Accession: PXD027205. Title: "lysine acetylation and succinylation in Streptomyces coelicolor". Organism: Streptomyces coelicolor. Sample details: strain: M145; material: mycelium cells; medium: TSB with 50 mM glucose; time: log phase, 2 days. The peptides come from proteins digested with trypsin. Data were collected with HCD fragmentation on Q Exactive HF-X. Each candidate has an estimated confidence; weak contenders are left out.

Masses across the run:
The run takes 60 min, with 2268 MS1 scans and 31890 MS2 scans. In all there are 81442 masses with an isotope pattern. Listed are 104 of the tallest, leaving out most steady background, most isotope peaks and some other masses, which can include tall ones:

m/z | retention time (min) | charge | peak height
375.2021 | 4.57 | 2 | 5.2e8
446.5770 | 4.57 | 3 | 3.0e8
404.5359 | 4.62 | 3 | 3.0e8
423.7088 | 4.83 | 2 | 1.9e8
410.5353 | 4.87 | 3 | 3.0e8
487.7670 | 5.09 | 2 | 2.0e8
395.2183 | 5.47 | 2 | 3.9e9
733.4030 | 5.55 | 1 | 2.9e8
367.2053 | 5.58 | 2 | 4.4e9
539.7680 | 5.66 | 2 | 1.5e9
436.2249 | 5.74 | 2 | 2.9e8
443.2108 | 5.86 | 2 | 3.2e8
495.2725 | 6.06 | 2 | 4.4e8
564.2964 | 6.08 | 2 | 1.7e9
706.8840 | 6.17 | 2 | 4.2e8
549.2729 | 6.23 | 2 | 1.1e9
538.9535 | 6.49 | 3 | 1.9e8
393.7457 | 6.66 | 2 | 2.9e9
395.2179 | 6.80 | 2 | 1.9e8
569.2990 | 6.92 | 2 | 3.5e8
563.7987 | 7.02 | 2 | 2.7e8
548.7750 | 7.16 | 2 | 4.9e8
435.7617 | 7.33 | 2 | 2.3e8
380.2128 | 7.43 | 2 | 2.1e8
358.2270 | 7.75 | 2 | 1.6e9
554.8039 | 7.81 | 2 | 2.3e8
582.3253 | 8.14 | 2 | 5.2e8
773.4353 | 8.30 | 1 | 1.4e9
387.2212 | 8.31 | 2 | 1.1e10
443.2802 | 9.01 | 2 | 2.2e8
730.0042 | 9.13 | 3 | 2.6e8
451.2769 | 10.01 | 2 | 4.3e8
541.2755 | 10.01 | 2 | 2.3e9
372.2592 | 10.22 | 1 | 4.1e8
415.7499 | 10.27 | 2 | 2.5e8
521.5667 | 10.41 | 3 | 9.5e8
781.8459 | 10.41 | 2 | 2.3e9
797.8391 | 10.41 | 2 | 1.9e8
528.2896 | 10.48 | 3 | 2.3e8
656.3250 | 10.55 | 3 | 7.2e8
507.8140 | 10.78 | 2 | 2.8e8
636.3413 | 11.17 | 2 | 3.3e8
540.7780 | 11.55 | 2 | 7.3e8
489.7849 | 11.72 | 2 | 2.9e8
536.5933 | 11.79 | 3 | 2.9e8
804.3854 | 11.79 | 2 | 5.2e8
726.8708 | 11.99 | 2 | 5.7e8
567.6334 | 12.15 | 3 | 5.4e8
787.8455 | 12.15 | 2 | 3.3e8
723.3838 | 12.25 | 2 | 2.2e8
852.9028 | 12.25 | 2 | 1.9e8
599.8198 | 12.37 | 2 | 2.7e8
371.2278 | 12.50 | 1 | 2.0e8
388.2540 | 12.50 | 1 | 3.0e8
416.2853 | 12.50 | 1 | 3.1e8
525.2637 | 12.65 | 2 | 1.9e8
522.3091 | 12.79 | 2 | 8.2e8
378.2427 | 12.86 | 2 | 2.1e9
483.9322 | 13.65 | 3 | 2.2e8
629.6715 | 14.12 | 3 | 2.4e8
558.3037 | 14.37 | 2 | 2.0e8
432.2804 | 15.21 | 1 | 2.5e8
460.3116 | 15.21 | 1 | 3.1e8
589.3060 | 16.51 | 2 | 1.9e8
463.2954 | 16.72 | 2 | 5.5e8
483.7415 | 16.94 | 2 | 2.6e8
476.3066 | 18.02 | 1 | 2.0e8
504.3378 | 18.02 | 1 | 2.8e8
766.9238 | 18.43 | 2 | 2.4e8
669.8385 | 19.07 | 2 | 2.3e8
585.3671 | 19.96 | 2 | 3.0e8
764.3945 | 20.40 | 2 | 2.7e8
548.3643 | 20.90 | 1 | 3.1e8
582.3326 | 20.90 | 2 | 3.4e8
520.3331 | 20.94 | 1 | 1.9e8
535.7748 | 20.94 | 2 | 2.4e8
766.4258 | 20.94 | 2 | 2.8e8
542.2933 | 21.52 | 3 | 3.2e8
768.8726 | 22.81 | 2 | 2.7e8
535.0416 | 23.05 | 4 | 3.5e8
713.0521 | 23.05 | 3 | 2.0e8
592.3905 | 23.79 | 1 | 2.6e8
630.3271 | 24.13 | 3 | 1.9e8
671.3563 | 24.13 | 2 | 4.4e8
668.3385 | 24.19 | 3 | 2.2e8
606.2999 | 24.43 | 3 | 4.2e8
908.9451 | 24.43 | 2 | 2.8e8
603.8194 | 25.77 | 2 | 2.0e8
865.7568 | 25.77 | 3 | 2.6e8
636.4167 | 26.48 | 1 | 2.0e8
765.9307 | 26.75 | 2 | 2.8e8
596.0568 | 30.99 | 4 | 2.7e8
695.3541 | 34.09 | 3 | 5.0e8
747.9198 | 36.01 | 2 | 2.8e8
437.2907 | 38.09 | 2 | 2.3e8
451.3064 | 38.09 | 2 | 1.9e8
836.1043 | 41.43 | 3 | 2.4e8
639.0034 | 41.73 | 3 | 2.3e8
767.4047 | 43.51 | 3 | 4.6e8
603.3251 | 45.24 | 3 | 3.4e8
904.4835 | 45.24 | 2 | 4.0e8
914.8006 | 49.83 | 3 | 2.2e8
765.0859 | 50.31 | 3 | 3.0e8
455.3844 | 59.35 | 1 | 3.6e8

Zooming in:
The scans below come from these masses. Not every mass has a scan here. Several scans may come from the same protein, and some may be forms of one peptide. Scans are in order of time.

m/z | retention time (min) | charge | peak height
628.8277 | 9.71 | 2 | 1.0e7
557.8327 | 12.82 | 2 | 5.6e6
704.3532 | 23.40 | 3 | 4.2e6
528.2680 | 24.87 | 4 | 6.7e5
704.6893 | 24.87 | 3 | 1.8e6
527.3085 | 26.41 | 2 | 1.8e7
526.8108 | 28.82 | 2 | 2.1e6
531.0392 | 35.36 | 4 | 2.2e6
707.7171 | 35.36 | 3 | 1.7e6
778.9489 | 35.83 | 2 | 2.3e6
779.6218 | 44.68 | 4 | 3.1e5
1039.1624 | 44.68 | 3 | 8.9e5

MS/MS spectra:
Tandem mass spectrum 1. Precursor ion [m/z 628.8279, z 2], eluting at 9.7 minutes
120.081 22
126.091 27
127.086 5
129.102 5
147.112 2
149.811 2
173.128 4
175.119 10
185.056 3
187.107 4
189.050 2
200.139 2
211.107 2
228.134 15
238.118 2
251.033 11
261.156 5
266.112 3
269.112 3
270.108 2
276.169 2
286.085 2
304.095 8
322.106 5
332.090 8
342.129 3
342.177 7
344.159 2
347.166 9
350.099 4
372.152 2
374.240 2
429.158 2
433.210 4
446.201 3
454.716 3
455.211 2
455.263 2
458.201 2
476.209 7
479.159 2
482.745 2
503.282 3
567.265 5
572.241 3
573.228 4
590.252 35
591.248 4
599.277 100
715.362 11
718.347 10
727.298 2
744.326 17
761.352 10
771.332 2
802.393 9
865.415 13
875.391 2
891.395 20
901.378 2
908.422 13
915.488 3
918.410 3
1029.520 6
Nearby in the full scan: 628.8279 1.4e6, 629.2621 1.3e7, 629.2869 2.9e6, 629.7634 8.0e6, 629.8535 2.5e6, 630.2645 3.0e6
Candidates:
#1 GK[Acetyl]NLSPDEINK (secure)
Peak assignments: y1 = 147.11 | y2 = 261.16 | y3 = 374.24 | y4 = 503.28 | y6 = 715.36 | y7 = 802.39 | y9 = 1029.52 | b2 = 228.13 | b3 = 342.18 | b4 = 455.26 | y1-H2O = 129.10 | b2-NH3 = 211.11 | b8-H2O^2+ = 433.21 | a2 = 200.14 | K(ac)-NH3 immonium = 126.09

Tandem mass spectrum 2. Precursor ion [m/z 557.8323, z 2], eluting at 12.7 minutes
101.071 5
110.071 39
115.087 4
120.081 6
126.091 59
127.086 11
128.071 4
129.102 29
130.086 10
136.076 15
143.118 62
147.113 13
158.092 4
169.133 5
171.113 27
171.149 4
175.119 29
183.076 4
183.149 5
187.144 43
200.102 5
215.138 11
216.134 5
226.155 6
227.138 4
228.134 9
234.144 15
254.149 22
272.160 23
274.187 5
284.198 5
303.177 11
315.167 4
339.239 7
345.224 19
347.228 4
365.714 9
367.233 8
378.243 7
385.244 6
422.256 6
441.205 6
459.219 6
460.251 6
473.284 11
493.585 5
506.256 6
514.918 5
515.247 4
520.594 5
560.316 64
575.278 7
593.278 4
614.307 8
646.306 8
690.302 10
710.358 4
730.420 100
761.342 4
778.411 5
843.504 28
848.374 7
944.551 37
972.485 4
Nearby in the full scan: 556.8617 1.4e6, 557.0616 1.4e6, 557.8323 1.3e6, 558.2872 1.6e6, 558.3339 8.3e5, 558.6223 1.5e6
Candidates:
#1 GITIK[Acetyl]SQAVR (secure)
Peak assignments: y1 = 175.12 | y2 = 274.19 | y3 = 345.22 | y4 = 473.28 | y5 = 560.32 | y6 = 730.42 | y6^2+ = 365.71 | y7 = 843.50 | y7^2+ = 422.26 | y8 = 944.55 | b2 = 171.11 | b3 = 272.16 | b4 = 385.24 | y1-NH3 = 158.09 | b3-H2O = 254.15 | b4-H2O = 367.23 | a2 = 143.12 | int IT-CO = 187.14 | int QA = 200.10 | int IT = 215.14 | int IK[Acetyl] = 284.20 | Q immonium = 101.07 | K(ac)-NH3 immonium = 126.09

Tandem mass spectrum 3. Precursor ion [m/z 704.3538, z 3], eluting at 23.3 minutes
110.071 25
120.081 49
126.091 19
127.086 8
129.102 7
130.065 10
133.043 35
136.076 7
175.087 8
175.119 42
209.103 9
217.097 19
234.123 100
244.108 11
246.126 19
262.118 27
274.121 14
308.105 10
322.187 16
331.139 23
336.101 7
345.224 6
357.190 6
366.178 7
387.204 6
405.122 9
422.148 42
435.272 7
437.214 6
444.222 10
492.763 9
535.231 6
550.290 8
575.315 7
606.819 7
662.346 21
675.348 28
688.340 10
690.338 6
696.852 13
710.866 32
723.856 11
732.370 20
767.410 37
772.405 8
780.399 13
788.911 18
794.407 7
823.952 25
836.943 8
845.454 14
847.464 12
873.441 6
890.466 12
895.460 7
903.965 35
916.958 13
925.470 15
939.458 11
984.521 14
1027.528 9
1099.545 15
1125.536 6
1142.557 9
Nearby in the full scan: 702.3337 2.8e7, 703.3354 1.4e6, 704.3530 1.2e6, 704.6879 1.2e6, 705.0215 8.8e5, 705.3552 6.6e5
Candidates: unknown

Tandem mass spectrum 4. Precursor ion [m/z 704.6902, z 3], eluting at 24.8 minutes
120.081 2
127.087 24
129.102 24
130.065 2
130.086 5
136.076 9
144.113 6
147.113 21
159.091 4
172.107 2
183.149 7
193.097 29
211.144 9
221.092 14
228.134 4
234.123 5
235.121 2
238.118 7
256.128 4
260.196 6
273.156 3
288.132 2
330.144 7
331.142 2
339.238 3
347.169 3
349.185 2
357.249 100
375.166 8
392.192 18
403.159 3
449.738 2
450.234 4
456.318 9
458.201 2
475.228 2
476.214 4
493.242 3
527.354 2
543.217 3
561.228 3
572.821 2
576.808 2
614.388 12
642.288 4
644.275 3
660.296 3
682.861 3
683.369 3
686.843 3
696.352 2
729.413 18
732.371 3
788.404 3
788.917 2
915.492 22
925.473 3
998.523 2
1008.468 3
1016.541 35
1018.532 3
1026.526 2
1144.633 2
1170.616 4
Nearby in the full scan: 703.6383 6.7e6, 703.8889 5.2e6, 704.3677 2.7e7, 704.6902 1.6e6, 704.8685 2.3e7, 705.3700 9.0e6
Candidates:
#1 NFC[Carbamidomethyl]IIAHIDHGK[Acetyl]STLADR selected as M+2 (outside chance)
#2 VDVEAPEGVVVETVGRDDAR (outside chance)
More than one sequence is compatible with the scan.
Peak assignments (best match): y9 = 1026.53 | y12^2+ = 696.35 | y14^2+ = 788.40 | y17^2+ = 998.52 | a2 = 234.12 | F immonium = 120.08

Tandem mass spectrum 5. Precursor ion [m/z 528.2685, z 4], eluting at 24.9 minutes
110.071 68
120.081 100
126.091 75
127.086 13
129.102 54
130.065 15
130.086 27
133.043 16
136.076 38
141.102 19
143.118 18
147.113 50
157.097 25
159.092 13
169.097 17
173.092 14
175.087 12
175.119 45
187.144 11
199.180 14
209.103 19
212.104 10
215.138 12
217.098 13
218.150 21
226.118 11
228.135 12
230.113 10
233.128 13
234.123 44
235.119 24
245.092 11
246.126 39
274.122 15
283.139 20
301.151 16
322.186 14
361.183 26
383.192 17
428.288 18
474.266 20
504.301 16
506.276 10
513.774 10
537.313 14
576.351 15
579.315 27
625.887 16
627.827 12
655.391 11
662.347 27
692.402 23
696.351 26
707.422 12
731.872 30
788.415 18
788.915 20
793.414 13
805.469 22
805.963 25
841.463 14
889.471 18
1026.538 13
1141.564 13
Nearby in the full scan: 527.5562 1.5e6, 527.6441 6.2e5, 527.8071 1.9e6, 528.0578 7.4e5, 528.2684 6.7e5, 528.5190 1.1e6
Candidates:
#1 NFC[Carbamidomethyl]IIAHIDHGK[Acetyl]STLADR (secure)
Peak assignments: y1 = 175.12 | y3 = 361.18 | y4 = 474.27 | y6 = 662.35 | y8 = 889.47 | y9 = 1026.54 | y9^2+ = 513.77 | y10 = 1141.56 | y11^2+ = 627.83 | y12^2+ = 696.35 | y13^2+ = 731.87 | y14^2+ = 788.42 | b2-NH3 = 245.09 | a2 = 234.12 | int IAH = 322.19 | H immonium = 110.07 | F immonium = 120.08 | K(ac)-NH3 immonium = 126.09 | C(cam) immonium = 133.04 | K(ac) immonium = 143.12 | y14^2+ M+1 = 788.92

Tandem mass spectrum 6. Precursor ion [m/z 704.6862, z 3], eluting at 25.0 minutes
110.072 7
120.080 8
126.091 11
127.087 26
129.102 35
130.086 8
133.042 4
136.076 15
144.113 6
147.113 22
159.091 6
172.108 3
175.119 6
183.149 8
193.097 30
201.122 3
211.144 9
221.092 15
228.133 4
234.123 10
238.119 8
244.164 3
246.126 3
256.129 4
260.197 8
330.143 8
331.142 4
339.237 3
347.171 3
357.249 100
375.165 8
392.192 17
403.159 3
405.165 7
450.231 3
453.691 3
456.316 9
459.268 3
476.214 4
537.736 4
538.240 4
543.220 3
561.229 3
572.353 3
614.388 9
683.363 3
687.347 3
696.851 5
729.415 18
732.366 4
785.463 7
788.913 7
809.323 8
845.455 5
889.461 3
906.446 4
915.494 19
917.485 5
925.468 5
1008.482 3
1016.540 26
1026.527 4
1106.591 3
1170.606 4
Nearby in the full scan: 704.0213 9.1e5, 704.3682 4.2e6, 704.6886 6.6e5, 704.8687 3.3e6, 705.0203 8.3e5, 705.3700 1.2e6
Candidates:
#1 N[Deamidated]FC[Carbamidomethyl]IIAHIDHGK[Acetyl]STLADR selected as M+1 (outside chance)
#2 KDFQGIRDAFEFDPVAEK (outside chance)
Peak assignments (best match): y1 = 175.12 | y8 = 889.46 | y9 = 1026.53 | y12-H2O^2+ = 687.35 | H immonium = 110.07 | F immonium = 120.08 | K(ac)-NH3 immonium = 126.09 | C(cam) immonium = 133.04

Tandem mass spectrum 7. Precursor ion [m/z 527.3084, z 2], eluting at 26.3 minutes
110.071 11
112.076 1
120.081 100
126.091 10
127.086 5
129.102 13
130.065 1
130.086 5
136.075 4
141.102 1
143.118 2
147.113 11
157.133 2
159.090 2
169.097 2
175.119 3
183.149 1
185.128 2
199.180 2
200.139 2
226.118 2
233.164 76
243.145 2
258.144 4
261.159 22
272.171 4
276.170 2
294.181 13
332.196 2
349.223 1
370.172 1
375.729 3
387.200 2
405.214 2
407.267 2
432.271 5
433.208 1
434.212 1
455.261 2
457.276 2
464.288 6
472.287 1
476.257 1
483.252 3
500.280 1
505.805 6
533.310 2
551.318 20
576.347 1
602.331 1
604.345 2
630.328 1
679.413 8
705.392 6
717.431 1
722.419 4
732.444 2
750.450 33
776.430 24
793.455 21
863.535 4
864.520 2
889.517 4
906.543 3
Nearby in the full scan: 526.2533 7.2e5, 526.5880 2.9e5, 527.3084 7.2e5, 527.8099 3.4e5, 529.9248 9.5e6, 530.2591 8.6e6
Candidates:
#1 FLAK[Carbamyl]SGLFK (probable)
Peak assignments: y1 = 147.11 | y2 = 294.18 | y3 = 407.27 | y4 = 464.29 | y5 = 551.32 | y6 = 722.42 | y7 = 793.46 | y8 = 906.54 | b2 = 261.16 | b3 = 332.20 | y1-H2O = 129.10 | y1-NH3 = 130.09 | y2-H2O = 276.17 | y5-H2O = 533.31 | y6-NH3 = 705.39 | y7-NH3 = 776.43 | y8-NH3 = 889.52 | b6-NH3 = 630.33 | a2 = 233.16 | int LA-CO = 157.13 | int LA = 185.13 | int AK[Carbamyl] = 243.15 | int SGL = 258.14 | int AK[Carbamyl]SG = 387.20 | int SGLF = 405.21 | F immonium = 120.08

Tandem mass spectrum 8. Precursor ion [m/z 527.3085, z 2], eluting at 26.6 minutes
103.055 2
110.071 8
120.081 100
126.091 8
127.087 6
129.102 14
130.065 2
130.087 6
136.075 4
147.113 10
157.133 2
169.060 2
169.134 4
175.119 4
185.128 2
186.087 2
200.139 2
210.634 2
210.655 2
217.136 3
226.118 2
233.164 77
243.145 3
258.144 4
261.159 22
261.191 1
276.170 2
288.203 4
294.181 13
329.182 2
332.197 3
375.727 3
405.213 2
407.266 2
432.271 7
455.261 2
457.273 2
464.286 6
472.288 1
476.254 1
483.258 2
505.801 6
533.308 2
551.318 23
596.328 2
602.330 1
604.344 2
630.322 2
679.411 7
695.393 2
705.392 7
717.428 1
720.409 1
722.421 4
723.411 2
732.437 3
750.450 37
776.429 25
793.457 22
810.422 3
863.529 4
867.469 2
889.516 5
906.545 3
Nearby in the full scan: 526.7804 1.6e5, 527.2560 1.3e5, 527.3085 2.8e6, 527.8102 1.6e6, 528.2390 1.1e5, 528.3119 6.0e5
Same precursor as scan 7 and at about the same time. The peaks in common include scan 7's y1, y2, y3, y4, y5, y6, y7 and y8.
Candidates:
#1 FLAK[Carbamyl]SGLFK (probable)
Peak assignments: y1 = 147.11 | y2 = 294.18 | y3 = 407.27 | y4 = 464.29 | y5 = 551.32 | y6 = 722.42 | y7 = 793.46 | y8 = 906.55 | b2 = 261.16 | b3 = 332.20 | y1-H2O = 129.10 | y1-NH3 = 130.09 | y2-H2O = 276.17 | y5-H2O = 533.31 | y6-NH3 = 705.39 | y7-NH3 = 776.43 | y8-NH3 = 889.52 | b6-NH3 = 630.32 | a2 = 233.16 | int LA-CO = 157.13 | int LA = 185.13 | int AK[Carbamyl] = 243.15 | int SGL = 258.14 | int SGLF = 405.21 | F immonium = 120.08

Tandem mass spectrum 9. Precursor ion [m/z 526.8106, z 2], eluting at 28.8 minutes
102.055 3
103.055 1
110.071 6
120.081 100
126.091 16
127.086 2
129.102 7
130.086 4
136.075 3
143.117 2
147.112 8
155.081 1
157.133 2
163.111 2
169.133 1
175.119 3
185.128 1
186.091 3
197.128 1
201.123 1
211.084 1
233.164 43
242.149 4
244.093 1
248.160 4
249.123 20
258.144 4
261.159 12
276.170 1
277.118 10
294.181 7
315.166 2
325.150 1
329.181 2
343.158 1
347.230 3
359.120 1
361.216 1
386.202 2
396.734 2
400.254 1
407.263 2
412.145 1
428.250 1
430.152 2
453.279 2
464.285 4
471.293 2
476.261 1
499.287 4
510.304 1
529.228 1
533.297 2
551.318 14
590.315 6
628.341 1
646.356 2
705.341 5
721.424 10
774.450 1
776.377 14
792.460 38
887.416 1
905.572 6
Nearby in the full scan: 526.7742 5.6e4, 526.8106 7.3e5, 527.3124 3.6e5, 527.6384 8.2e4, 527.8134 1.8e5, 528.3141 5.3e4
Against scan 7, this peptide measures about 1.00 Da lighter. Shared peaks include scan 7's b2, y1, y2, y3, y4 and y5. Moved by the same mass: that scan's y6 to 721.42, y7 to 792.46.
Candidates:
#1 FLAK[Acetyl]SGLFK (secure)
Peak assignments: y1 = 147.11 | y2 = 294.18 | y3 = 407.26 | y4 = 464.29 | y5 = 551.32 | y6 = 721.42 | y6^2+ = 361.22 | y7 = 792.46 | y7^2+ = 396.73 | y8^2+ = 453.28 | b2 = 261.16 | b6 = 646.36 | y1-H2O = 129.10 | y1-NH3 = 130.09 | y2-H2O = 276.17 | y7-H2O = 774.45 | b6-H2O = 628.34 | b6-NH3^2+ = 315.17 | a2 = 233.16 | int LA-CO = 157.13 | int LA = 185.13 | int AK[Acetyl] = 242.15 | int K[Acetyl]S = 258.14 | int AK[Acetyl]S = 329.18 | int AK[Acetyl]SG = 386.20 | int K[Acetyl]SGL = 428.25 | F immonium = 120.08 | K(ac)-NH3 immonium = 126.09 | K(ac) immonium = 143.12

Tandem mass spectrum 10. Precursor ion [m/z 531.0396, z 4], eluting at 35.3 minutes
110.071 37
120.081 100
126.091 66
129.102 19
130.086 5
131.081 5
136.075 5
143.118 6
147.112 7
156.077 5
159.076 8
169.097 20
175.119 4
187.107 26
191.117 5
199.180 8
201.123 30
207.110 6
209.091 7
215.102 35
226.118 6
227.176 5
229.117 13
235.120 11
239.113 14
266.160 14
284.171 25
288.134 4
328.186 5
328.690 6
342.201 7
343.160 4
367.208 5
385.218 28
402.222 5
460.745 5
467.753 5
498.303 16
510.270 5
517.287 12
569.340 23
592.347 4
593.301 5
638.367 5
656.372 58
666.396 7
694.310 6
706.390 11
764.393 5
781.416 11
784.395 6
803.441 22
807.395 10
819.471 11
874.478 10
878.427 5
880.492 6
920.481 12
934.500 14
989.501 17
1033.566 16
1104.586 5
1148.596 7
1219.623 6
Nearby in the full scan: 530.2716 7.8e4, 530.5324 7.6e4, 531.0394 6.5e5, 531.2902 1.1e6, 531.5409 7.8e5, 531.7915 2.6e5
Candidates:
#1 VDILLHGDK[Acetyl]VDAFSAITHK (secure)
Peak assignments: y1 = 147.11 | y2 = 284.17 | y3 = 385.22 | y4 = 498.30 | y5 = 569.34 | y6 = 656.37 | y6^2+ = 328.69 | y7 = 803.44 | y7^2+ = 402.22 | y8 = 874.48 | y9 = 989.50 | y14^2+ = 784.40 | b2 = 215.10 | b3 = 328.19 | b9 = 1033.57 | b9^2+ = 517.29 | y1-H2O = 129.10 | y1-NH3 = 130.09 | y2-H2O = 266.16 | y3-H2O = 367.21 | y6-H2O = 638.37 | a2 = 187.11 | int SA-CO = 131.08 | int SA = 159.08 | int IL-CO = 199.18 | int DI-CO = 201.12 | int IL = 227.18 | int DI = 229.12 | int TH = 239.11 | int DIL = 342.20 | int GDK[Acetyl] = 343.16 | H immonium = 110.07 | F immonium = 120.08 | K(ac)-NH3 immonium = 126.09 | K(ac) immonium = 143.12

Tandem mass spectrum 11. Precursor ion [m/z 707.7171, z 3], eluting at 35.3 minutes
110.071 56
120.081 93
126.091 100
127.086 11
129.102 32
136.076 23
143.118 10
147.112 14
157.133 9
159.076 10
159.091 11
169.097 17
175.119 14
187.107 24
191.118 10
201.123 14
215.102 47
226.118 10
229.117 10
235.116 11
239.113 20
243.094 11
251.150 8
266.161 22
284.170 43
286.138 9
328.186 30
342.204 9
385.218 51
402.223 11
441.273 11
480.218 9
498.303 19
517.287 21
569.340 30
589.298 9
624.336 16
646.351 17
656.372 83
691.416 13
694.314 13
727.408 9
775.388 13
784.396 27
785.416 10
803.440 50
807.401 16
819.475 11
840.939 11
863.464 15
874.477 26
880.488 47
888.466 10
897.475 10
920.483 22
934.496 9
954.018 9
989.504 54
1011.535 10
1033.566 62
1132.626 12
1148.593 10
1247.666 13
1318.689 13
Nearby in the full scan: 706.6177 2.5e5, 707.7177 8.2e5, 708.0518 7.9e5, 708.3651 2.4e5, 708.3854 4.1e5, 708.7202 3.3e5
The same neutral mass as scan 10, at another charge and at about the same time. Shared peaks include scan 10's y4, y5, y6, y7, y7^2+, y8, y9 and y14^2+.
Candidates:
#1 VDILLHGDK[Acetyl]VDAFSAITHK (secure)
Peak assignments: y1 = 147.11 | y2 = 284.17 | y3 = 385.22 | y4 = 498.30 | y5 = 569.34 | y6 = 656.37 | y7 = 803.44 | y7^2+ = 402.22 | y8 = 874.48 | y9 = 989.50 | y14^2+ = 784.40 | y15^2+ = 840.94 | y16^2+ = 897.48 | y17^2+ = 954.02 | y18^2+ = 1011.54 | b2 = 215.10 | b3 = 328.19 | b4 = 441.27 | b6 = 691.42 | b8 = 863.46 | b9 = 1033.57 | b9^2+ = 517.29 | b10 = 1132.63 | b11 = 1247.67 | b11^2+ = 624.34 | b12 = 1318.69 | y1-H2O = 129.10 | y2-H2O = 266.16 | y14-H2O^2+ = 775.39 | y16-H2O^2+ = 888.47 | a2 = 187.11 | int SA = 159.08 | int DI-CO = 201.12 | int DI = 229.12 | int TH = 239.11 | int LH = 251.15 | int DK[Acetyl] = 286.14 | int DIL = 342.20 | int HGDK[Acetyl] = 480.22 | H immonium = 110.07 | F immonium = 120.08 | K(ac)-NH3 immonium = 126.09 | K(ac) immonium = 143.12

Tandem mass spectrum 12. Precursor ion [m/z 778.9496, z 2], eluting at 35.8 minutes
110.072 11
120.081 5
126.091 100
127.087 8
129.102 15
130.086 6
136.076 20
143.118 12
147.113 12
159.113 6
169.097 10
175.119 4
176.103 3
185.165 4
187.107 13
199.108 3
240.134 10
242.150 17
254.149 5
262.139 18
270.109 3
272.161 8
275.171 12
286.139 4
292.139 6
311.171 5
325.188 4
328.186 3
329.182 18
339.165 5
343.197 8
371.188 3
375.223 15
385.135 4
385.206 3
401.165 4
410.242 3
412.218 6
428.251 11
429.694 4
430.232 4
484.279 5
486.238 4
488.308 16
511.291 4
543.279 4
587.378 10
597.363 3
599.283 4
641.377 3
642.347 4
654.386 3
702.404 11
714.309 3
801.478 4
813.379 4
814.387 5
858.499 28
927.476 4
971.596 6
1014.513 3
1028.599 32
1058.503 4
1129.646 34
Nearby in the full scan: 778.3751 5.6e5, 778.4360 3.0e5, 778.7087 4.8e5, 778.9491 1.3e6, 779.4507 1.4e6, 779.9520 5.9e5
Candidates:
#1 VSAK[Acetyl]TGLGVDVLLDK (secure)
Peak assignments: y1 = 147.11 | y2 = 262.14 | y3 = 375.22 | y4 = 488.31 | y5 = 587.38 | y6 = 702.40 | y7 = 801.48 | y8 = 858.50 | y10 = 1028.60 | y11 = 1129.65 | b2 = 187.11 | b4 = 428.25 | y1-H2O = 129.10 | y1-NH3 = 130.09 | y12-H2O^2+ = 641.38 | b2-H2O = 169.10 | b3-H2O = 240.13 | b4-H2O = 410.24 | b5-H2O = 511.29 | a2 = 159.11 | int AK[Acetyl] = 242.15 | int K[Acetyl]T-H2O = 254.15 | int K[Acetyl]T = 272.16 | int SAK[Acetyl]-H2O = 311.17 | int AK[Acetyl]T-H2O = 325.19 | int DVL = 328.19 | int SAK[Acetyl] = 329.18 | int AK[Acetyl]T = 343.20 | int LGVD = 385.21 | int SAK[Acetyl]T = 430.23 | K(ac)-NH3 immonium = 126.09 | K(ac) immonium = 143.12

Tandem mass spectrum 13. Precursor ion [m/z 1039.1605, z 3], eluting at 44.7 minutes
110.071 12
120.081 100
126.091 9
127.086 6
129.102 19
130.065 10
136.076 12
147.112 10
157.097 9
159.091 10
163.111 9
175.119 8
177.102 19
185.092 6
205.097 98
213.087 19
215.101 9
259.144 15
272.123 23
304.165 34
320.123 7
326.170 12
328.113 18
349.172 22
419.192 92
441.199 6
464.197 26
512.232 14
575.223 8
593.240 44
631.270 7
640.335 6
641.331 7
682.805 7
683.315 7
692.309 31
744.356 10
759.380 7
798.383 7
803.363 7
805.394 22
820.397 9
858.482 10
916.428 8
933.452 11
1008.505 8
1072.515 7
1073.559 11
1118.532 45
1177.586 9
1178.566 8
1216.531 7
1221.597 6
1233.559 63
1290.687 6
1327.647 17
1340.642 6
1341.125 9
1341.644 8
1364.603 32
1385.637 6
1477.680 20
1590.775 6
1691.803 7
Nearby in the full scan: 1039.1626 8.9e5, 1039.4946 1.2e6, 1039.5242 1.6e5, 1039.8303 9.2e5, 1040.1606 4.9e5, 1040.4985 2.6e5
Candidates:
#1 FGVDPDIADK[Acetyl]HWTILMN[Deamidated]GQQLVEDSDK selected as M+1 (probable)
Peak assignments: y1 = 147.11 | y3 = 349.17 | y4 = 464.20 | y5 = 593.24 | y6 = 692.31 | y7 = 805.39 | y8 = 933.45 | y10 = 1118.53 | y11 = 1233.56 | y12 = 1364.60 | y12^2+ = 682.81 | y13 = 1477.68 | y14 = 1590.78 | y15 = 1691.80 | b2 = 205.10 | b3 = 304.17 | b4 = 419.19 | b6 = 631.27 | b7 = 744.36 | y1-H2O = 129.10 | y5-H2O = 575.22 | y8-NH3 = 916.43 | y11-NH3 = 1216.53 | a2 = 177.10 | int GV = 157.10 | int DP-CO = 185.09 | int DP = 213.09 | int VD = 215.10 | int GVD = 272.12 | int PDI = 326.17 | int DPD = 328.11 | int DPDI = 441.20 | int PDIAD = 512.23 | H immonium = 110.07 | F immonium = 120.08 | K(ac)-NH3 immonium = 126.09 | W immonium = 159.09

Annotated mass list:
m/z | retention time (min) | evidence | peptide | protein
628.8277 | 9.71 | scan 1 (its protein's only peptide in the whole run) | GK[Acetyl]NLSPDEINK | Lipoprotein (Q9KXM9) (rests on one peptide)
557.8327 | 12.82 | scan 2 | GITIK[Acetyl]SQAVR | lepA
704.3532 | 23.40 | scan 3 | not assigned | -
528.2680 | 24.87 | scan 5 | NFC[Carbamidomethyl]IIAHIDHGK[Acetyl]STLADR | lepA
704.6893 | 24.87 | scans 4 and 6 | NFC[Carbamidomethyl]IIAHIDHGK[Acetyl]STLADR selected as M+2 (only a guess) | lepA, if the peptide is right
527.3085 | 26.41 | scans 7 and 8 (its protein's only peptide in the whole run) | FLAK[Carbamyl]SGLFK | Acyltransferase (Q9ZBS1) (rests on one peptide)
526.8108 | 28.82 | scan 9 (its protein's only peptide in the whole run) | FLAK[Acetyl]SGLFK | Acyltransferase (Q9ZBS1) (rests on one peptide)
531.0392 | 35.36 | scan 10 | VDILLHGDK[Acetyl]VDAFSAITHK | lepA
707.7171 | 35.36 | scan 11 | VDILLHGDK[Acetyl]VDAFSAITHK | lepA
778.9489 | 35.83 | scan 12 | VSAK[Acetyl]TGLGVDVLLDK | lepA
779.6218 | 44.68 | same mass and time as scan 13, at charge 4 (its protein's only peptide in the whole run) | FGVDPDIADK[Acetyl]HWTILMN[Deamidated]GQQLVEDSDK selected as M+1 | Lipoprotein (Q9KXM9) (rests on one peptide)
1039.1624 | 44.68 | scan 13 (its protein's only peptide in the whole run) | FGVDPDIADK[Acetyl]HWTILMN[Deamidated]GQQLVEDSDK selected as M+1 | Lipoprotein (Q9KXM9) (rests on one peptide)

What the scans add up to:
- Scans 1 and 13: 2 peptides of Lipoprotein (SCO4328, Q9KXM9). These scans cover residues 49-59 and 79-105 of its 154 residues.
- Scans 2, 5, 10, 11 and 12: 4 peptides of Elongation factor 4 (lepA, Q9RDC9). These scans cover residues 21-38, 66-75, 178-192 and 500-518 of its 622 residues. Scans 4 and 6 may belong here too.